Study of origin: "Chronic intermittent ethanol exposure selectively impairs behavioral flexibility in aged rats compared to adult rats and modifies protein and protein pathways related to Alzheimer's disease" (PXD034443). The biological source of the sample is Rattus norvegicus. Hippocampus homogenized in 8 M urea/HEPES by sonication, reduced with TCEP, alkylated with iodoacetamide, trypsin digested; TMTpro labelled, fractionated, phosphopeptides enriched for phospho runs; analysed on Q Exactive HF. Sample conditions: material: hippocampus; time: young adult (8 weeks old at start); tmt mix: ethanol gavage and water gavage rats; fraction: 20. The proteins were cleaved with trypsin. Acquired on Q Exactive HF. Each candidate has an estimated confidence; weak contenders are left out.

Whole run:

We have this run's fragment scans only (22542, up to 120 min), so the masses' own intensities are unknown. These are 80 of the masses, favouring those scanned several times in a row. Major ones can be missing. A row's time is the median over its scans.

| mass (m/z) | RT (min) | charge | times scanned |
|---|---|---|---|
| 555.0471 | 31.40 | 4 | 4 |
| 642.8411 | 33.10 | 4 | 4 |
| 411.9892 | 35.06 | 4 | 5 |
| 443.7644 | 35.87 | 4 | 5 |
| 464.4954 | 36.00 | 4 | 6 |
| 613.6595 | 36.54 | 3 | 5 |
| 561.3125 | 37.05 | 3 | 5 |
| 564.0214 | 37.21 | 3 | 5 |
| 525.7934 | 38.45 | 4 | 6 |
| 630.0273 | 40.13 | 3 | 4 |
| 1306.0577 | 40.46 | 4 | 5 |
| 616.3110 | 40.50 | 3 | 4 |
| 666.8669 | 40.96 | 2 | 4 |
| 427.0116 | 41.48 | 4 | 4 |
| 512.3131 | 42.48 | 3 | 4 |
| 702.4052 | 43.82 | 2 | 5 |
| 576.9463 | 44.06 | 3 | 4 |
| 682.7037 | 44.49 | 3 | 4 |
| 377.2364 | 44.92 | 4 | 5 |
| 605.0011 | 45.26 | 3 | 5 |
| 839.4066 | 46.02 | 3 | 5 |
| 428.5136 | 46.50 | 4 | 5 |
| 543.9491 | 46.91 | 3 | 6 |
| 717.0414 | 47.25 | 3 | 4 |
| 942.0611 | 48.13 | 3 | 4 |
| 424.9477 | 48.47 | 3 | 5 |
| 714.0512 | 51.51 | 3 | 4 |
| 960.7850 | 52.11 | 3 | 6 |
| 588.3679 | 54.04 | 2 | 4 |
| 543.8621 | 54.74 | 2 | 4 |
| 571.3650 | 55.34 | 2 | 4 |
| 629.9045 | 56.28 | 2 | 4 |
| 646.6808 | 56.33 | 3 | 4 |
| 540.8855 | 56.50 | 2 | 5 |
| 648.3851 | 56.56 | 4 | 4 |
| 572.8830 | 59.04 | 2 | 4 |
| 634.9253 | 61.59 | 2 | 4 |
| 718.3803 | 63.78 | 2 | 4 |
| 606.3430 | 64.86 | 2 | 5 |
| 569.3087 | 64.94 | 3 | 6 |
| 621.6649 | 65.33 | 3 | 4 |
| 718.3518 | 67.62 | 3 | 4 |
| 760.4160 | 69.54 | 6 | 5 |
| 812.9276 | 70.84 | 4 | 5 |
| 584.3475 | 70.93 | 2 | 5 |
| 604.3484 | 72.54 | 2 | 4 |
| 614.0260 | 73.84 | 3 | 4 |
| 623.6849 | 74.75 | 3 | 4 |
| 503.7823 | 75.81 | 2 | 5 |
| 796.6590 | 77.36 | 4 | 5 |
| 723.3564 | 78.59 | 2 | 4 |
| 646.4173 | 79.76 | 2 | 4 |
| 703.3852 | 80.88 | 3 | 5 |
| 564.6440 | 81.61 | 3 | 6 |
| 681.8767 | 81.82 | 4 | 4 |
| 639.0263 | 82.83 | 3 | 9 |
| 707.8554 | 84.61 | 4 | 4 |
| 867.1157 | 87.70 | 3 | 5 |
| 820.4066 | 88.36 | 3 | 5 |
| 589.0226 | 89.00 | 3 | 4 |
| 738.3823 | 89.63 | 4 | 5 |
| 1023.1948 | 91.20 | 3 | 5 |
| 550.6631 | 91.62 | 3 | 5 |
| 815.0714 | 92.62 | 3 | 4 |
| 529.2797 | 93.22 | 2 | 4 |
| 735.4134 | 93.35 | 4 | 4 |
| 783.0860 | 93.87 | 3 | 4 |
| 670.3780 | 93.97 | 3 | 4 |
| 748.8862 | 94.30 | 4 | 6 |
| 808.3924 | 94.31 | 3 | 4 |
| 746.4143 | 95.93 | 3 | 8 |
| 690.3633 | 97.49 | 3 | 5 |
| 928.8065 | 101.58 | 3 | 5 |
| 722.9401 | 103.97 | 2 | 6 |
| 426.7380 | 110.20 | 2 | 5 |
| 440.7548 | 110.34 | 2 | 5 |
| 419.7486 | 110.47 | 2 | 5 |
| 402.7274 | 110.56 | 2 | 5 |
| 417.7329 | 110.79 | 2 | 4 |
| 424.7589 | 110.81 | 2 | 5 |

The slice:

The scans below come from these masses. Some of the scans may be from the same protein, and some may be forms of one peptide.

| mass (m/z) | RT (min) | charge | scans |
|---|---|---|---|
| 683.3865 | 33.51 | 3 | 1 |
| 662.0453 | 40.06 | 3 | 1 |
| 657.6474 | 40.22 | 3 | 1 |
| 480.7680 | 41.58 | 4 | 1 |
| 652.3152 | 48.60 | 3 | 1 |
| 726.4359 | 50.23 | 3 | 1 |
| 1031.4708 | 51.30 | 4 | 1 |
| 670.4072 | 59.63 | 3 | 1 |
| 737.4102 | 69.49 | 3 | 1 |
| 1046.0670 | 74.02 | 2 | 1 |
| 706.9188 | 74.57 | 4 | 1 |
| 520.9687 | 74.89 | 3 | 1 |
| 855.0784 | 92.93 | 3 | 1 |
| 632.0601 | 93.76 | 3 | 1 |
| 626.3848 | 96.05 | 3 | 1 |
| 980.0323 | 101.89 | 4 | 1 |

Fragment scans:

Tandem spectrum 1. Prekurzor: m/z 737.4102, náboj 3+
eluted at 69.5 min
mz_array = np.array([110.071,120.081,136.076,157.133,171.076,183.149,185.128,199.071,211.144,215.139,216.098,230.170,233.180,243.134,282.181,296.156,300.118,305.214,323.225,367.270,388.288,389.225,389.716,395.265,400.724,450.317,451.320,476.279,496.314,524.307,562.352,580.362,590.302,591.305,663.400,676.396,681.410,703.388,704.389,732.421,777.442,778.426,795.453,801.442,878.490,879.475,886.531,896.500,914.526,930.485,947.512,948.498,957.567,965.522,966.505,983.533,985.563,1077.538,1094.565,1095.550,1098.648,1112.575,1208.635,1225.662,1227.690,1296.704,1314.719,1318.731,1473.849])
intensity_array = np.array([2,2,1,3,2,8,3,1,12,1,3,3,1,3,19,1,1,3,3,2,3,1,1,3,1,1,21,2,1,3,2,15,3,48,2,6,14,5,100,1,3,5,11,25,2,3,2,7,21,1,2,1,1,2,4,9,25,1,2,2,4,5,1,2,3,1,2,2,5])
Shortlist: {"(tmtpro)-GNDIPLALESTNTEK(tmtpro)": "99%"}
Source protein: E3 ubiquitin-protein ligase HUWE1 (Huwe1, P51593)
Peak assignments: 451.32 (y1); 580.36 (y2); 681.41 (y3); 795.45 (y4); 896.50 (y5); 983.53 (y6); 1112.58 (y7); 1225.66 (y8); 1296.70 (y9); 476.28 (b2); 591.31 (b3); 704.39 (b4); 801.44 (b5); 914.53 (b6); 985.56 (b7); 1098.65 (b8); 1227.69 (b9); 1314.72 (b10); 562.35 (y2-H2O); 663.40 (y3-H2O); 777.44 (y4-H2O); 778.43 (y4-NH3); 389.23 (y4-H2O++); 389.72 (y4-NH3++); 878.49 (y5-H2O); 879.48 (y5-NH3); 965.52 (y6-H2O); 966.51 (y6-NH3); 1094.57 (y7-H2O); 1095.55 (y7-NH3); 1208.64 (y8-NH3); 676.40 (a4); 886.53 (a6); 957.57 (a7); 157.13 (int LA-CO); 183.15 (int IP-CO); 185.13 (int LA); 211.14 (int IP); 215.14 (int LE-CO); 216.10 (int TN); 243.13 (int LE); 282.18 (int PLA); 395.27 (int IPLA); 524.31 (int PLALE); 305.21 (tag ion)

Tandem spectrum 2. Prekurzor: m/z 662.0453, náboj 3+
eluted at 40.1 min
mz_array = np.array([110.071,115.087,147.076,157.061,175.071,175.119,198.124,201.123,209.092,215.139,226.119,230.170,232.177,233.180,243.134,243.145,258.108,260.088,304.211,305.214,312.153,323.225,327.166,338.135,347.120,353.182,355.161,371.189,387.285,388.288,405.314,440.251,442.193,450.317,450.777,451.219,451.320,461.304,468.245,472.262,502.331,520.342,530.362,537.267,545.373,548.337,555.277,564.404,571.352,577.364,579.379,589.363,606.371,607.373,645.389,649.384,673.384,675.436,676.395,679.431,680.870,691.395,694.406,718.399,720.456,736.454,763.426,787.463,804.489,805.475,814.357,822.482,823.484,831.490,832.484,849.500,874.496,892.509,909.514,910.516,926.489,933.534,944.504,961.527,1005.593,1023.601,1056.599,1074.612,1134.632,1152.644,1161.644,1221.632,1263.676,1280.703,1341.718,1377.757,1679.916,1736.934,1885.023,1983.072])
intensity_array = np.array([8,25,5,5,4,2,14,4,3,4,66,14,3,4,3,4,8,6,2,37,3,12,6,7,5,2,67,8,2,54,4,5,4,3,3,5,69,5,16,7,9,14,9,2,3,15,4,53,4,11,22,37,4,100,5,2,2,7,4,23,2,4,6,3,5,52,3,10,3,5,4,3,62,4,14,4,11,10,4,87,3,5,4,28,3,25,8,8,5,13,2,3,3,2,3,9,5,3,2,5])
Shortlist: {"(tmtpro)-VNDTVQISLDSGK(tmtpro)": "90%"}
Source protein: Small ribosomal subunit protein eS4 (Rps4x-ps13, D3ZX01)
Peak assignments: 451.32 (y1); 823.48 (y5); 910.52 (y6); 1023.60 (y7); 676.40 (y10++); 961.53 (b6); 1074.61 (b7); 1161.64 (b8); 577.36 (y3-H2O); 805.48 (y5-H2O); 892.51 (y6-H2O); 1005.59 (y7-H2O); 1134.63 (y8-NH3); 944.50 (b6-NH3); 1056.60 (b7-H2O); 933.53 (a6); 260.09 (int DSG); 305.21 (tag ion)

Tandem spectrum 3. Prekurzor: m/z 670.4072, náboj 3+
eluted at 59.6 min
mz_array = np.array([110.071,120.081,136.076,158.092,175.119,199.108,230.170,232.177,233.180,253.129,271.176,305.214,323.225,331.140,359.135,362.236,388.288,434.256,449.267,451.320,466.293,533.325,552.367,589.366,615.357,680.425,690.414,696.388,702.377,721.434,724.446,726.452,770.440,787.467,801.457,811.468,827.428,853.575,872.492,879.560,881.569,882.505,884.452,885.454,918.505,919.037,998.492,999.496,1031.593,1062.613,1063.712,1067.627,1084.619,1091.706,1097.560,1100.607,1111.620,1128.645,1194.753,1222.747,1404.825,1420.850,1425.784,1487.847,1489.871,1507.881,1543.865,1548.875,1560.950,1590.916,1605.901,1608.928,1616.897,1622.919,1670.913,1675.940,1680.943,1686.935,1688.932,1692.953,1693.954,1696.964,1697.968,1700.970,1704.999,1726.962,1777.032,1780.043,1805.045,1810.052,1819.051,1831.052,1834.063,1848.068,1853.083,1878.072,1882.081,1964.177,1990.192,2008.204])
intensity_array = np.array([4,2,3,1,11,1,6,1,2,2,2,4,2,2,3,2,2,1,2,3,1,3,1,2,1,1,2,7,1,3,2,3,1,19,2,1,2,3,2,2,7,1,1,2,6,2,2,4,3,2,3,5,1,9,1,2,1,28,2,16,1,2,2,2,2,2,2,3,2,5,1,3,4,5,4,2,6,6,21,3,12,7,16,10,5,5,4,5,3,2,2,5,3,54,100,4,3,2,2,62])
Shortlist: {"(tmtpro)-GSK(tmtpro)PLMPTSTILR": "99%"}
Source protein: E3 ubiquitin-protein ligase HUWE1 (Huwe1, P51593)
Peak assignments: 175.12 (y1); 589.37 (y5); 690.41 (y6); 787.47 (y7); 918.51 (y8); 1031.59 (y9); 1128.65 (y10); 1560.95 (y11); 362.24 (b1); 449.27 (b2); 881.57 (b3); 1091.71 (b5); 1222.75 (b6); 1420.85 (b8); 1507.88 (b9); 1608.93 (b10); 158.09 (y1-NH3); 271.18 (y2-NH3); 770.44 (y7-NH3); 1111.62 (y10-NH3); 1489.87 (b9-H2O); 1590.92 (b10-H2O); 1705.00 (b11-NH3); 853.58 (a3); 1063.71 (a5); 1194.75 (a6); 305.21 (tag ion)

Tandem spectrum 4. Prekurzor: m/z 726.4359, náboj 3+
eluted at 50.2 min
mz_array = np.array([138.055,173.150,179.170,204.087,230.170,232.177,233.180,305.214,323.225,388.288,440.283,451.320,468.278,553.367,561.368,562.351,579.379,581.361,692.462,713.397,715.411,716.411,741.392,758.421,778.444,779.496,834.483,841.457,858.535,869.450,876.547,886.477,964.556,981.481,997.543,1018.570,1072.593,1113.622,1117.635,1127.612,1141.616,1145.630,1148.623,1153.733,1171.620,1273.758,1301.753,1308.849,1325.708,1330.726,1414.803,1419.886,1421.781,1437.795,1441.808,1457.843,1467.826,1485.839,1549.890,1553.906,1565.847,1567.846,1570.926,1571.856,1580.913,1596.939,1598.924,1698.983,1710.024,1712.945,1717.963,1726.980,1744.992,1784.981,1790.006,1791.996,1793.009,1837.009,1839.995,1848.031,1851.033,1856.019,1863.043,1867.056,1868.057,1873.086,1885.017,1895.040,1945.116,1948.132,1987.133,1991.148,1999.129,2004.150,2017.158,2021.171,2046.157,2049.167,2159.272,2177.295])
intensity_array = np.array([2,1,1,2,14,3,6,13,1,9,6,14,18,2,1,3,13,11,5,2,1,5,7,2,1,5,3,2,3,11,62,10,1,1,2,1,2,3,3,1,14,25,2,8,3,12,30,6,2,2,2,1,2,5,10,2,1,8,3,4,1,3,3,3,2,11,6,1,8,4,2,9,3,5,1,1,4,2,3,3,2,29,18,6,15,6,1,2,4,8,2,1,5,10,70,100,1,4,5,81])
Shortlist: {"(tmtpro)-YIC(cam)QK(tmtpro)PSIQK(tmtpro)": "99%"}
Source protein: E3 ubiquitin-protein ligase HUWE1 (Huwe1, P51593)
Peak assignments: 451.32 (y1); 579.38 (y2); 692.46 (y3); 779.50 (y4); 876.55 (y5); 1308.85 (y6); 1596.94 (y8); 1710.02 (y9); 468.28 (b1); 581.36 (b2); 741.39 (b3); 869.45 (b4); 1301.75 (b5); 1485.84 (b7); 1598.92 (b8); 1726.98 (b9); 561.37 (y2-H2O); 562.35 (y2-NH3); 858.54 (y5-H2O); 1419.89 (y7-NH3); 1467.83 (b7-H2O); 1580.91 (b8-H2O); 440.28 (a1); 553.37 (a2); 713.40 (a3); 841.46 (a4); 1273.76 (a5); 1457.84 (a7); 1570.93 (a8); 1698.98 (a9); 2177.30 (precursor); 834.48 (int IC(cam)QK(tmtpro)); 305.21 (tag ion)

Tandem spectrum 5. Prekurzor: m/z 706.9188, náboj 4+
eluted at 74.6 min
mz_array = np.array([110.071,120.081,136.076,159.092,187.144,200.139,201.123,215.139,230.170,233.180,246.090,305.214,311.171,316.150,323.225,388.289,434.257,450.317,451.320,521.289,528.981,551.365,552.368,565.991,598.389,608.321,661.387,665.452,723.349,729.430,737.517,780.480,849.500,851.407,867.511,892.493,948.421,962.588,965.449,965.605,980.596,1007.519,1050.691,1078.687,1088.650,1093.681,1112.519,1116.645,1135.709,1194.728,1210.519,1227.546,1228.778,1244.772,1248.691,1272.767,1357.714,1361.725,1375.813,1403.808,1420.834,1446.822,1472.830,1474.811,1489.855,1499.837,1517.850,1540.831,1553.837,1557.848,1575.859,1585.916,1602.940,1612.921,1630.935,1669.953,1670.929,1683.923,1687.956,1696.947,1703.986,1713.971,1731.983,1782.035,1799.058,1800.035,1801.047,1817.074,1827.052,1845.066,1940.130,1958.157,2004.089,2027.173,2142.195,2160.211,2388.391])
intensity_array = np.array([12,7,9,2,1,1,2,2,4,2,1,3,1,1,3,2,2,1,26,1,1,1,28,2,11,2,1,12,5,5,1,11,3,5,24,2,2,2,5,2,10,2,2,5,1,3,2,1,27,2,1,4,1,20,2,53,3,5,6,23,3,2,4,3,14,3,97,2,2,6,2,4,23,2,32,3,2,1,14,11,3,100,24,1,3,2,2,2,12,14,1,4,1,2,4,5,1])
Shortlist: {"(tmtpro)-K(tmtpro)NGGLGHMNITLLSDLTK(tmtpro)": "99%"}
Source protein: Thioredoxin-dependent peroxide reductase, mitochondrial (Prdx3, Q9Z0V6)
Peak assignments: 451.32 (y1); 552.37 (y2); 665.45 (y3); 780.48 (y4); 867.51 (y5); 434.26 (y5++); 980.60 (y6); 1093.68 (y7); 1194.73 (y8); 737.52 (b1); 965.61 (b4); 1078.69 (b5); 1135.71 (b6); 1272.77 (b7); 1403.81 (b8); 1517.85 (b9); 1630.94 (b10); 1731.98 (b11); 1845.07 (b12); 1958.16 (b13); 2160.21 (b15); 849.50 (y5-H2O); 962.59 (y6-H2O); 1499.84 (b9-H2O); 1612.92 (b10-H2O); 1713.97 (b11-H2O); 1827.05 (b12-H2O); 1940.13 (b13-H2O); 2027.17 (b14-H2O); 2142.20 (b15-H2O); 1050.69 (a5); 1244.77 (a7); 1375.81 (a8); 1489.86 (a9); 1602.94 (a10); 1703.99 (a11); 1817.07 (a12); 187.14 (int IT-CO); 201.12 (int LS); 215.14 (int IT); 246.09 (int MN); 316.15 (int LSD); 110.07 (immonium H); 305.21 (tag ion)

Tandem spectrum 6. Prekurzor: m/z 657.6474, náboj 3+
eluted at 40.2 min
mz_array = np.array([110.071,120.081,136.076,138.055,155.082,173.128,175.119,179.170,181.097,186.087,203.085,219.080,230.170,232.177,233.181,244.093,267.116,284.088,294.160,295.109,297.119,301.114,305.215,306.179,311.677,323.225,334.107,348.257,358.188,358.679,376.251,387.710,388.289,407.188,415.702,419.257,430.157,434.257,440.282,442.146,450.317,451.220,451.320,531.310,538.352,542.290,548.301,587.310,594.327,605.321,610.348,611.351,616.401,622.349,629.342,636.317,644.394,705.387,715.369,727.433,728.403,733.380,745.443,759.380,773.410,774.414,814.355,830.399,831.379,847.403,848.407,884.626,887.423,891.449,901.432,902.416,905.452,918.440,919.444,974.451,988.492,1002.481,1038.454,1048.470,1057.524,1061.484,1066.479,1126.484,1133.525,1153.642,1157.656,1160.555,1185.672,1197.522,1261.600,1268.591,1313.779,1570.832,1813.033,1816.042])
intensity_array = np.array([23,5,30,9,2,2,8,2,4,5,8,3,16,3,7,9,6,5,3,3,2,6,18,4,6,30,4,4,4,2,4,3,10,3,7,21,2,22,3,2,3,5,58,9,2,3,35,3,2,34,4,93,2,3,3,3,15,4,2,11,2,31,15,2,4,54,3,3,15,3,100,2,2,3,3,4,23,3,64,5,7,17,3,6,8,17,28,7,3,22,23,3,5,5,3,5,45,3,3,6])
Shortlist: {"(tmtpro)-NEGQDAM(ox)MYC(cam)K(tmtpro)": "99%"}
Source protein: Neuroplastin (Nptn, P97546)
Peak assignments: 451.32 (y1); 611.35 (y2); 306.18 (y2++); 774.41 (y3); 387.71 (y3++); 905.45 (y4); 419.26 (b1); 548.30 (b2); 605.32 (b3); 733.38 (b4); 848.41 (b5); 919.44 (b6); 1066.48 (b7); 1197.52 (b8); 594.33 (y2-NH3); 988.49 (y5-CH4SO); 587.31 (b3-H2O); 715.37 (b4-H2O); 830.40 (b5-H2O); 831.38 (b5-NH3); 901.43 (b6-H2O); 902.42 (b6-NH3); 1002.48 (b7-CH4SO); 1048.47 (b7-H2O); 1133.53 (b8-CH4SO); 705.39 (a4); 891.45 (a6); 636.32 (precursor-CH4SO+++); 186.09 (int GQ); 219.08 (int AM(ox)); 244.09 (int QD); 267.12 (int MY-CO); 295.11 (int MY); 301.11 (int GQD); 334.11 (int DAM(ox)); 430.16 (int EGQD); 442.15 (int M(ox)MY); 136.08 (immonium Y); 305.22 (tag ion)

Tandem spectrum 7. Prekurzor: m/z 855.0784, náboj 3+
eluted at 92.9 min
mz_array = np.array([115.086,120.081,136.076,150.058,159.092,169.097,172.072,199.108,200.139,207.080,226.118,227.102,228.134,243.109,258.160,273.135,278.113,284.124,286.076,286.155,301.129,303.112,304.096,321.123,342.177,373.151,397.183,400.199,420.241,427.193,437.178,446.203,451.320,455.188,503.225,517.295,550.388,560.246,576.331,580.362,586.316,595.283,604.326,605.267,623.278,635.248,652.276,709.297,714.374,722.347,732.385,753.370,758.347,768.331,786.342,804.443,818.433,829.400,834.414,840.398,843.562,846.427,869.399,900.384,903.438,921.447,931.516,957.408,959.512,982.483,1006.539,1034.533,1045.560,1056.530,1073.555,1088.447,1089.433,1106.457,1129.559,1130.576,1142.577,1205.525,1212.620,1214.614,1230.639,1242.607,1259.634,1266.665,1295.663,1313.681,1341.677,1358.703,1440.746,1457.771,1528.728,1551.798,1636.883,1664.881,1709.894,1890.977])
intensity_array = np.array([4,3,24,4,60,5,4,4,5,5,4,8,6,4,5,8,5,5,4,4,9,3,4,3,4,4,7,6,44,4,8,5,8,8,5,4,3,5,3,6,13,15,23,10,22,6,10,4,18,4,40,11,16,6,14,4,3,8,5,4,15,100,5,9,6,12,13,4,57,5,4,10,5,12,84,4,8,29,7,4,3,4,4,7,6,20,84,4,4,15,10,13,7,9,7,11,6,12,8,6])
Shortlist: {"(tmtpro)-DPSQNINWVVPEGGGGPAYNGM": "99%"}
Source protein: Electron transfer flavoprotein-ubiquinone oxidoreductase, mitochondrial (Etfdh, Q6UPE1)
Peak assignments: 150.06 (y1); 207.08 (y2); 321.12 (y3); 652.28 (y6); 709.30 (y7); 1106.46 (y12); 1205.53 (y13); 420.24 (b1); 517.30 (b2); 604.33 (b3); 732.39 (b4); 846.43 (b5); 959.51 (b6); 1073.56 (b7); 1259.63 (b8); 1358.70 (b9); 1457.77 (b10); 303.11 (y3-H2O); 304.10 (y3-NH3); 635.25 (y6-NH3); 1088.45 (y12-H2O); 1089.43 (y12-NH3); 586.32 (b3-H2O); 714.37 (b4-H2O); 829.40 (b5-NH3); 1056.53 (b7-NH3); 1242.61 (b8-NH3); 1341.68 (b9-NH3); 1440.75 (b10-NH3); 576.33 (a3); 818.43 (a5); 931.52 (a6); 1045.56 (a7); 169.10 (int PA); 172.07 (int NG); 199.11 (int PE-CO); 200.14 (int NI-CO); 226.12 (int GPA); 227.10 (int PE); 228.13 (int NI); 243.11 (int QN); 258.16 (int WV-CO); 273.14 (int NW-CO); 278.11 (int YN); 284.12 (int PEG); 286.16 (int WV); 301.13 (int NW); 342.18 (int NIN); 400.20 (int NWV); 427.19 (int PSQN); 446.20 (int PAYN); 455.19 (int PEGGGG); 503.23 (int PAYNG); 136.08 (immonium Y); 159.09 (immonium W)

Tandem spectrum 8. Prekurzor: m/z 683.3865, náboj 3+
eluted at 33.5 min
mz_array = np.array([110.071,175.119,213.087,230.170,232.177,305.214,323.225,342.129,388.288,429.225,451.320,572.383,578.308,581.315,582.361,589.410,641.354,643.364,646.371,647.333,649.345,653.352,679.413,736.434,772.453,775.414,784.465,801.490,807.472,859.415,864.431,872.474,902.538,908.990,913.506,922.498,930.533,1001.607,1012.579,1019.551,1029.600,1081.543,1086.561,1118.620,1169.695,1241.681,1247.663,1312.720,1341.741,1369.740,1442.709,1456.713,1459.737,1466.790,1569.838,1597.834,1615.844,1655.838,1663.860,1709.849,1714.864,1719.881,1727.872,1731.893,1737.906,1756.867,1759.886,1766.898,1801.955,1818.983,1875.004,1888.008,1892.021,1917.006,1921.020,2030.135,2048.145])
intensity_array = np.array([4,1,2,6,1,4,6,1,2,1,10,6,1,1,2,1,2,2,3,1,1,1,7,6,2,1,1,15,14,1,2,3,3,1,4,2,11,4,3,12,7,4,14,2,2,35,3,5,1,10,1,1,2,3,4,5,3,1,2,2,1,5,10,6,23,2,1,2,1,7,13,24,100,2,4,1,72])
Shortlist: {"(tmtpro)-KRPDEVPDAGPMK(tmtpro)": "85%", "K(tmtpro)RPDEVPDAGPMK(tmtpro)": "15%"}
The doubt is over which residue is modified.
Source protein: Neuroplastin (Nptn, P97546)
Peak assignments for the first candidate: 451.32 (y1); 582.36 (y2); 679.41 (y3); 736.43 (y4); 807.47 (y5); 922.50 (y6); 1019.55 (y7); 1118.62 (y8); 1247.66 (y9); 1459.74 (y11); 1615.84 (y12); 589.41 (b2); 801.49 (b4); 930.53 (b5); 1029.60 (b6); 1241.68 (b8); 1312.72 (b9); 1369.74 (b10); 1466.79 (b11); 1597.83 (b12); 1442.71 (y11-NH3); 572.38 (b2-NH3); 784.47 (b4-NH3); 913.51 (b5-NH3); 1012.58 (b6-NH3); 902.54 (a5); 1001.61 (a6); 1341.74 (a10); 1569.84 (a12); 2048.15 (precursor); 342.13 (int PDE); 305.21 (tag ion)

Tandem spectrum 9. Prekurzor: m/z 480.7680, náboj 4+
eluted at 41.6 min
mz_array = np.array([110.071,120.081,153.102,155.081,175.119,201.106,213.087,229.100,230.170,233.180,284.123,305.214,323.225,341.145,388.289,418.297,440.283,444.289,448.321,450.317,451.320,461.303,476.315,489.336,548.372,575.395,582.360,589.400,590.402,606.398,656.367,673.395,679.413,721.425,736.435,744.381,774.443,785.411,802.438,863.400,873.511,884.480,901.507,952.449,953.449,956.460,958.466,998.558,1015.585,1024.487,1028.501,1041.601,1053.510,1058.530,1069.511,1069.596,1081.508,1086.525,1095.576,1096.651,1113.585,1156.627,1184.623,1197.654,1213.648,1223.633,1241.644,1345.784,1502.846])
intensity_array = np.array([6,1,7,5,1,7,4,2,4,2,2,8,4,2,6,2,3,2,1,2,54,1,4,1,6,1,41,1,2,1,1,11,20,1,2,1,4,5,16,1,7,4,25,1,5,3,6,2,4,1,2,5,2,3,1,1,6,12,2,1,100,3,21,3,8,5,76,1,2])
Compared with scan 8, the neutral mass is about 128.09 Da lighter. Recurring here: scan 8's y1, y2, y3 and y4. Moved by the same mass: that scan's b4 to 673.40 (b3 here), b5 to 802.44 (b4 here), b6 to 901.51 (b5 here), b8 to 1113.59 (b7 here), b9 to 1184.62 (b8 here).
Shortlist: {"(tmtpro)-RPDEVPDAGPMK(tmtpro)": "99%"}
Source protein: Neuroplastin (Nptn, P97546)
Peak assignments: 451.32 (y1); 582.36 (y2); 679.41 (y3); 736.44 (y4); 673.40 (b3); 802.44 (b4); 901.51 (b5); 998.56 (b6); 1113.59 (b7); 1184.62 (b8); 1241.64 (b9); 656.37 (b3-NH3); 785.41 (b4-NH3); 884.48 (b5-NH3); 1095.58 (b7-H2O); 1223.63 (b9-H2O); 774.44 (a4); 873.51 (a5); 1156.63 (a8); 1213.65 (a9); 155.08 (int GP); 201.11 (int PM-CO); 213.09 (int PD); 229.10 (int PM); 284.12 (int PDA); 341.15 (int PDAG); 305.21 (tag ion)

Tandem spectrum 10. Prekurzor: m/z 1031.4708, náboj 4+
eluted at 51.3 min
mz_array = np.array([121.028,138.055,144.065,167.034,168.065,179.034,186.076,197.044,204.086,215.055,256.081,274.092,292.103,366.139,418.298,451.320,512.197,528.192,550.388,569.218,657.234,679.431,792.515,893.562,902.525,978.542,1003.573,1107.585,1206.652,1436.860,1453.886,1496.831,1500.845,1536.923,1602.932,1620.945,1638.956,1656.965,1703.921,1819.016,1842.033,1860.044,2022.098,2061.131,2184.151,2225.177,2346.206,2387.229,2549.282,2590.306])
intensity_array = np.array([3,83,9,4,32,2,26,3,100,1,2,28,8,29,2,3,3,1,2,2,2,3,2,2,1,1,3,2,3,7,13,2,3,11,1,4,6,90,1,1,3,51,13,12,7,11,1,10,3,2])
Shortlist: {"(tmtpro)-AN(HexNAc7Hex5Fuc1NeuAc1)ATIEVK(tmtpro)": "90%"}
Source protein: Neuroplastin (Nptn, P97546)
Peak assignments: 451.32 (y1); 550.39 (y2); 679.43 (y3); 792.52 (y4); 893.56 (y5); 1003.57 (b7); 138.06 (HexNAc fragment); 144.07 (HexNAc fragment); 168.07 (HexNAc-2H2O); 186.08 (HexNAc-H2O); 204.09 (HexNAc); 274.09 (NeuAc-H2O); 292.10 (NeuAc); 366.14 (HexHexNAc); 512.20 (HexHexNAcFuc); 528.19 (Hex2HexNAc); 657.23 (HexHexNAcNeuAc); 1453.89 (Y0); 1656.97 (Y1); 1860.04 (Y2); 2022.10 (Y3); 2184.15 (Y4); 2346.21 (Y5)

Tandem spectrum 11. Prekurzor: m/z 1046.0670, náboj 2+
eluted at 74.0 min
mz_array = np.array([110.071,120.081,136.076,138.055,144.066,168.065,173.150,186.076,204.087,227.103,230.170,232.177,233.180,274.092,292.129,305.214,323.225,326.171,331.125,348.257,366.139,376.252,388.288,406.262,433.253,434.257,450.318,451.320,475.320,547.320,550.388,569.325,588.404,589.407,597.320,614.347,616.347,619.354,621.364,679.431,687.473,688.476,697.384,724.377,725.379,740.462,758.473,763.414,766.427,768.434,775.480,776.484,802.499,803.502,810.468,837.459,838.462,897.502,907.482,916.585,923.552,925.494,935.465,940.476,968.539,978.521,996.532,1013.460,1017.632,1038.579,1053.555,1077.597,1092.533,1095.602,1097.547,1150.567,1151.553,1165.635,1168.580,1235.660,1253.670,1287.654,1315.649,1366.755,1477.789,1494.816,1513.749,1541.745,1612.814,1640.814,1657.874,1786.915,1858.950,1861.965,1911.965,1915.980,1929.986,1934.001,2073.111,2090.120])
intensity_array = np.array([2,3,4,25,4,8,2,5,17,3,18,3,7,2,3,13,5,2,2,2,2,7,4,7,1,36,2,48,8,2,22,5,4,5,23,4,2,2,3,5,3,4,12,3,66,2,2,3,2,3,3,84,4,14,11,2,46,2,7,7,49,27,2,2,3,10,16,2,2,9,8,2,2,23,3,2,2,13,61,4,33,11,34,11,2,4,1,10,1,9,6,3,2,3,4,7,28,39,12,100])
Shortlist: {"(tmtpro)-EYQISAGDFPEVK(tmtpro)": "99%"}
Source protein: EH-domain containing 4 (Ehd4, Q8R3Z7)
Peak assignments: 451.32 (y1); 550.39 (y2); 679.43 (y3); 776.48 (y4); 923.55 (y5); 1038.58 (y6); 1095.60 (y7); 1253.67 (y9); 1366.76 (y10); 1494.82 (y11); 1657.87 (y12); 434.26 (b1); 597.32 (b2); 725.38 (b3); 838.46 (b4); 925.49 (b5); 996.53 (b6); 1053.56 (b7); 1168.58 (b8); 1315.65 (b9); 1541.75 (b11); 1640.81 (b12); 758.47 (y4-H2O); 1077.60 (y7-H2O); 1235.66 (y9-H2O); 1477.79 (y11-NH3); 907.48 (b5-H2O); 978.52 (b6-H2O); 1150.57 (b8-H2O); 1151.55 (b8-NH3); 406.26 (a1); 569.33 (a2); 697.38 (a3); 810.47 (a4); 897.50 (a5); 968.54 (a6); 1287.65 (a9); 1513.75 (a11); 1612.81 (a12); 227.10 (int PE); 292.13 (int YQ); 326.17 (int PEV); 331.13 (int SAGD); 120.08 (immonium F); 136.08 (immonium Y); 305.21 (tag ion)

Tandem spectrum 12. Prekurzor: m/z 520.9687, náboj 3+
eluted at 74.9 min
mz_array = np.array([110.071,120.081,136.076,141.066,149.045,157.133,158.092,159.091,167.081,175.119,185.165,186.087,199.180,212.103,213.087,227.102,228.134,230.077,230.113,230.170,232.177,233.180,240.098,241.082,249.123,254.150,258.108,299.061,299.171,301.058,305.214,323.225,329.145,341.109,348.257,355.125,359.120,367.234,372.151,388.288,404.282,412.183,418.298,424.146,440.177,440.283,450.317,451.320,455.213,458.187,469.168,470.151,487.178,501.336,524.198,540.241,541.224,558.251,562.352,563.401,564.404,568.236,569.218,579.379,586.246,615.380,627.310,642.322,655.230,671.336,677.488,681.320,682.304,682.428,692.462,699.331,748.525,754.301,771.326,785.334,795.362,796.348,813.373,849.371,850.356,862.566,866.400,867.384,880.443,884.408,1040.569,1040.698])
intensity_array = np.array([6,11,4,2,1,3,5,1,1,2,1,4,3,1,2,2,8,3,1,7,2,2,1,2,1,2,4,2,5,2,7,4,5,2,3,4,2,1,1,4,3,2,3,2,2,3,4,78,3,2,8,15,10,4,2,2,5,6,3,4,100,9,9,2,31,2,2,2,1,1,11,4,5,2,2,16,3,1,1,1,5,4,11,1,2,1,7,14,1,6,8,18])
Shortlist: {"QENDVINAILK(tmtpro)": "99%"}
Source protein: Ral GTPase-activating protein subunit alpha-1 (Ralgapa1, O55007)
Peak assignments: 451.32 (y1); 564.40 (y2); 677.49 (y3); 748.53 (y4); 862.57 (y5); 258.11 (b2); 372.15 (b3); 487.18 (b4); 586.25 (b5); 699.33 (b6); 813.37 (b7); 884.41 (b8); 240.10 (b2-H2O); 241.08 (b2-NH3); 355.13 (b3-NH3); 469.17 (b4-H2O); 470.15 (b4-NH3); 568.24 (b5-H2O); 569.22 (b5-NH3); 681.32 (b6-H2O); 682.30 (b6-NH3); 795.36 (b7-H2O); 796.35 (b7-NH3); 866.40 (b8-H2O); 867.38 (b8-NH3); 230.11 (a2); 558.25 (a5); 671.34 (a6); 158.09 (int NA-CO); 186.09 (int NA); 228.13 (int IN); 230.08 (int ND); 299.17 (int INA); 329.15 (int NDV); 341.11 (int END-H2O); 359.12 (int END); 458.19 (int ENDV); 305.21 (tag ion)

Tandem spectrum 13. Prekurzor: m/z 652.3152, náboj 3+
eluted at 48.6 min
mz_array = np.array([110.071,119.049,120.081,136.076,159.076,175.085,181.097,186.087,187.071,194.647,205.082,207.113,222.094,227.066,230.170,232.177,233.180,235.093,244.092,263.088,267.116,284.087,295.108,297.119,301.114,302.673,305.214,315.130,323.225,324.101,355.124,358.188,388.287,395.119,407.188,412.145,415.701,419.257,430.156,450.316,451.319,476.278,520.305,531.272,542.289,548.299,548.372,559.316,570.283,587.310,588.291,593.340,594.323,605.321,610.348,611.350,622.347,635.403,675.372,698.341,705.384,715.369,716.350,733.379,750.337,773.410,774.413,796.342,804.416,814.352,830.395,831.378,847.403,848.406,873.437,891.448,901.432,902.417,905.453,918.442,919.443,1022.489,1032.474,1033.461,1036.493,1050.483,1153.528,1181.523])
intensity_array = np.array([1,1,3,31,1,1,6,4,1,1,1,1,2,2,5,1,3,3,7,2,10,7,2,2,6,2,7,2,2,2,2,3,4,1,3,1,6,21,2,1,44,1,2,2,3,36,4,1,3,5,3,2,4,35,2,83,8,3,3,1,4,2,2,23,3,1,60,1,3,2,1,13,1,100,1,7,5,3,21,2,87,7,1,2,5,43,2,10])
Compared with scan 6, this peptide measures about 16.00 Da lighter. Shared peaks include that scan's b3, b4, b5, b6, y1, y2, y3 and y4. Moved by the same mass: scan 6's b7 to 1050.48, b8 to 1181.52.
Shortlist: {"(tmtpro)-NEGQDAMMYC(cam)K(tmtpro)": "99%"}
Source protein: Neuroplastin (Nptn, P97546)
Peak assignments: 451.32 (y1); 611.35 (y2); 774.41 (y3); 905.45 (y4); 1036.49 (y5); 419.26 (b1); 548.30 (b2); 605.32 (b3); 733.38 (b4); 848.41 (b5); 919.44 (b6); 1050.48 (b7); 1181.52 (b8); 593.34 (y2-H2O); 594.32 (y2-NH3); 531.27 (b2-NH3); 587.31 (b3-H2O); 588.29 (b3-NH3); 715.37 (b4-H2O); 716.35 (b4-NH3); 830.40 (b5-H2O); 831.38 (b5-NH3); 901.43 (b6-H2O); 902.42 (b6-NH3); 1032.47 (b7-H2O); 1033.46 (b7-NH3); 520.31 (a2); 705.38 (a4); 891.45 (a6); 1022.49 (a7); 1153.53 (a8); 159.08 (int EG-CO); 186.09 (int GQ); 187.07 (int EG); 235.09 (int MM-CO); 244.09 (int QD); 263.09 (int MM); 297.12 (int EGQ-H2O); 301.11 (int GQD); 315.13 (int EGQ); 324.10 (int YC(cam)); 430.16 (int EGQD); 136.08 (immonium Y); 305.21 (tag ion)

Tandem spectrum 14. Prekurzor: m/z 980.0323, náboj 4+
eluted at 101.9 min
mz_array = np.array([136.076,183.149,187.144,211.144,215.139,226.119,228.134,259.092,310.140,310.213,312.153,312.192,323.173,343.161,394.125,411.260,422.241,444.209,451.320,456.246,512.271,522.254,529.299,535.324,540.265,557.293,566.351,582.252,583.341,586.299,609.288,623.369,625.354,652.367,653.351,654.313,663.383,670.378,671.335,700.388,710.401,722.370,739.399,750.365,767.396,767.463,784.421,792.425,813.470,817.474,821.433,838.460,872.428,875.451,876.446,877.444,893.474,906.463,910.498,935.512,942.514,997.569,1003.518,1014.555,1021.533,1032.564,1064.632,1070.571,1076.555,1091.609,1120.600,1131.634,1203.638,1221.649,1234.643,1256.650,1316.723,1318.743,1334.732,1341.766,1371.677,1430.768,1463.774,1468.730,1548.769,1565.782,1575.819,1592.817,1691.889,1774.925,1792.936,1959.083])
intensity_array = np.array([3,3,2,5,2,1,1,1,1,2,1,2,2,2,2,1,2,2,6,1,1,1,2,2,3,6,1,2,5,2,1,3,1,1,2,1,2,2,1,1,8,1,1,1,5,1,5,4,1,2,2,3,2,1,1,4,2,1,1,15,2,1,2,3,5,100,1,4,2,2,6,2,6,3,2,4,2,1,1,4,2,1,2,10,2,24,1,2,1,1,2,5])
Shortlist: {"TLDNLINPPLNLQETQVTIEEVTPLVPPQSGDK(tmtpro)": "99%"}
Source protein: Ral GTPase-activating protein subunit alpha-1 (Ralgapa1, O55007)
Peak assignments: 451.32 (y1); 566.35 (y2); 623.37 (y3); 710.40 (y4); 838.46 (y5); 935.51 (y6); 1032.56 (y7); 1131.63 (y8); 1341.77 (y10); 215.14 (b2); 444.21 (b4); 557.29 (b5); 670.38 (b6); 784.42 (b7); 1091.61 (b10); 1318.74 (b12); 821.43 (y5-NH3); 1014.56 (y7-H2O); 312.15 (b3-H2O); 540.27 (b5-NH3); 652.37 (b6-H2O); 653.35 (b6-NH3); 767.40 (b7-NH3); 187.14 (a2); 529.30 (a5); 183.15 (int PL-CO); 211.14 (int PL); 226.12 (int PQ); 228.13 (int NL); 259.09 (int EE); 310.21 (int PLV); 312.19 (int TPL); 323.17 (int PPQ); 343.16 (int LDN); 411.26 (int VTPL); 422.24 (int INPP); 456.25 (int LDNL); 535.32 (int PPLNL); 582.25 (int PPQSGD); 663.38 (int PPLNLQ)

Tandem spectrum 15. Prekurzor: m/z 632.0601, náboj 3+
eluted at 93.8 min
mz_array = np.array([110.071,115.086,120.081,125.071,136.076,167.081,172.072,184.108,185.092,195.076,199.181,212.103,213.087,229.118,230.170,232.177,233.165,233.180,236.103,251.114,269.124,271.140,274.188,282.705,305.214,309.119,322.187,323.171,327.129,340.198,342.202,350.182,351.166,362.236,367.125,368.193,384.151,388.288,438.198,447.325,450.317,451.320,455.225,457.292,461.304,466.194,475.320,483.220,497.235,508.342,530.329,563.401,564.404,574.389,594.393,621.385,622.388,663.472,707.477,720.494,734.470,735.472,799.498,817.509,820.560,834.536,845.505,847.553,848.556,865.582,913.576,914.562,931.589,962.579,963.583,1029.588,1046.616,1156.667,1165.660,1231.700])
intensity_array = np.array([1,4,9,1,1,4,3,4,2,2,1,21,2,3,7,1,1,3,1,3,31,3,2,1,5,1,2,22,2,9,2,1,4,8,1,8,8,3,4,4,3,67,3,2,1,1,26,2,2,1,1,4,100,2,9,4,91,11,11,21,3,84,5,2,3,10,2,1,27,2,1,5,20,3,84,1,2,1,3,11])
Shortlist: {"(tmtpro)-GLFIIDPNGVIK(tmtpro)": "99%"}
Source protein: Thioredoxin-dependent peroxide reductase, mitochondrial (Prdx3, Q9Z0V6)
Peak assignments: 451.32 (y1); 564.40 (y2); 282.71 (y2++); 663.47 (y3); 720.49 (y4); 834.54 (y5); 931.59 (y6); 1046.62 (y7); 362.24 (b1); 475.32 (b2); 622.39 (b3); 735.47 (b4); 848.56 (b5); 963.58 (b6); 1231.70 (b9); 817.51 (y5-NH3); 914.56 (y6-NH3); 1029.59 (y7-NH3); 1156.67 (b8-H2O); 447.33 (a2); 594.39 (a3); 707.48 (a4); 820.56 (a5); 172.07 (int NG); 184.11 (int PN-CO); 185.09 (int DP-CO); 212.10 (int PN); 213.09 (int DP); 229.12 (int ID); 269.12 (int PNG); 271.14 (int NGV); 327.13 (int DPN); 342.20 (int IID); 368.19 (int PNGV); 384.15 (int DPNG); 120.08 (immonium F); 305.21 (tag ion)

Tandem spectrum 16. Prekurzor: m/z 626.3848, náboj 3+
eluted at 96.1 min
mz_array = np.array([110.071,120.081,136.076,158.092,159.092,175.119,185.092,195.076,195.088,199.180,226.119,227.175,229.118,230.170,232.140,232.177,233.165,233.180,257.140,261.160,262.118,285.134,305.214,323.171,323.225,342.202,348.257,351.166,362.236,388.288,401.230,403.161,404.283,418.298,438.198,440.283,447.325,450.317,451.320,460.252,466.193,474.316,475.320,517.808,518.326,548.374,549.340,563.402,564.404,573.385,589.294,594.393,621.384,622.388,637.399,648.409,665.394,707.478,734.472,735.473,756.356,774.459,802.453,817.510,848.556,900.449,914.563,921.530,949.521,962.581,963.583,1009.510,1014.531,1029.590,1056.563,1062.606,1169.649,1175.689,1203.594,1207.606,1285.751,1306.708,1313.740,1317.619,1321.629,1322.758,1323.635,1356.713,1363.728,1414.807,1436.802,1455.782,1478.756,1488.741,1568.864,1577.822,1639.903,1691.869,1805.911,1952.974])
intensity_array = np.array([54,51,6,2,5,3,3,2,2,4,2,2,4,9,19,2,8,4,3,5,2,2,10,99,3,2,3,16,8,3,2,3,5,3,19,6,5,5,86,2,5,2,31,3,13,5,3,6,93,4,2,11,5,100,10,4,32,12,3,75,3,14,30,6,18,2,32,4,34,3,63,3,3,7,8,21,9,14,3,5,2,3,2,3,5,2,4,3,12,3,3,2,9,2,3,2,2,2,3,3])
Compared with scan 15, this peptide measures about 17.03 Da lighter. The peaks in common include scan 15's b1, b2, b3, b4, b5, b6, y1 and y2. Shifted by that mass: that scan's y5 to 817.51, y6 to 914.56, y7 to 1029.59.
Shortlist: {"(tmtpro)-GLFIIDPN(-nh3)GVIK(tmtpro)": "70%"}
Source protein: Thioredoxin-dependent peroxide reductase, mitochondrial (Prdx3, Q9Z0V6), if the peptide is right
Peak assignments: 451.32 (y1); 564.40 (y2); 817.51 (y5); 914.56 (y6); 1029.59 (y7); 362.24 (b1); 475.32 (b2); 622.39 (b3); 735.47 (b4); 848.56 (b5); 963.58 (b6); 1313.74 (b10); 447.33 (a2); 594.39 (a3); 707.48 (a4); 1285.75 (a10); 195.08 (int PN(-nh3)); 199.18 (int II-CO); 227.18 (int II); 229.12 (int ID); 233.17 (int LF-CO); 261.16 (int LF); 342.20 (int IID); 351.17 (int PN(-nh3)GV); 120.08 (immonium F); 305.21 (tag ion)

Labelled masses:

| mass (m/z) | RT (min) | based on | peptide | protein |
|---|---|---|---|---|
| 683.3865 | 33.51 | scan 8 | (tmtpro)-KRPDEVPDAGPMK(tmtpro) (site uncertain) | Nptn |
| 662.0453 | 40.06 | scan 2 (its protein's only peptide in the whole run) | (tmtpro)-VNDTVQISLDSGK(tmtpro) | Rps4x-ps13 (rests on one peptide) |
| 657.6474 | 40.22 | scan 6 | (tmtpro)-NEGQDAM(ox)MYC(cam)K(tmtpro) | Nptn |
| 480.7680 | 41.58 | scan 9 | (tmtpro)-RPDEVPDAGPMK(tmtpro) | Nptn |
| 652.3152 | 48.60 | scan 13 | (tmtpro)-NEGQDAMMYC(cam)K(tmtpro) | Nptn |
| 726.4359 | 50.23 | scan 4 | (tmtpro)-YIC(cam)QK(tmtpro)PSIQK(tmtpro) | Huwe1 |
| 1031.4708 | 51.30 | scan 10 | (tmtpro)-AN(HexNAc7Hex5Fuc1NeuAc1)ATIEVK(tmtpro) | Nptn |
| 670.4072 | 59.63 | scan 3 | (tmtpro)-GSK(tmtpro)PLMPTSTILR | Huwe1 |
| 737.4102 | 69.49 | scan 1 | (tmtpro)-GNDIPLALESTNTEK(tmtpro) | Huwe1 |
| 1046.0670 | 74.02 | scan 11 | (tmtpro)-EYQISAGDFPEVK(tmtpro) | Ehd4 |
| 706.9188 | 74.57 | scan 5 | (tmtpro)-K(tmtpro)NGGLGHMNITLLSDLTK(tmtpro) | Prdx3 |
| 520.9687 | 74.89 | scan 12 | QENDVINAILK(tmtpro) | Ralgapa1 |
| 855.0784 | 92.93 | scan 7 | (tmtpro)-DPSQNINWVVPEGGGGPAYNGM | Etfdh |
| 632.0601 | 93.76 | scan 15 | (tmtpro)-GLFIIDPNGVIK(tmtpro) | Prdx3 |
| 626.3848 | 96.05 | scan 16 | (tmtpro)-GLFIIDPN(-nh3)GVIK(tmtpro) (uncertain) | Prdx3, if the peptide is right |
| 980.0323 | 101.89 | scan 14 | TLDNLINPPLNLQETQVTIEEVTPLVPPQSGDK(tmtpro) | Ralgapa1 |

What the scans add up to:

- Scans 1, 3 and 4: 3 peptides of E3 ubiquitin-protein ligase HUWE1 (Huwe1, P51593). These scans cover residues 773-782, 1795-1809 and 2138-2150 of its 4454 residues.
- Scans 5 and 15: 2 peptides of Thioredoxin-dependent peroxide reductase, mitochondrial (Prdx3, Q9Z0V6). These scans cover residues 150-167 and 186-197 of its 257 residues. Scan 16 may belong here too.
- Scans 6, 8, 9, 10 and 13: 4 peptides of Neuroplastin (Nptn, P97546). These scans cover residues 227-234, 249-259 and 363-375 of its 393 residues.
- Scans 12 and 14: 2 peptides of Ral GTPase-activating protein subunit alpha-1 (Ralgapa1, O55007). These scans cover residues 169-201 and 1716-1726 of its 2035 residues.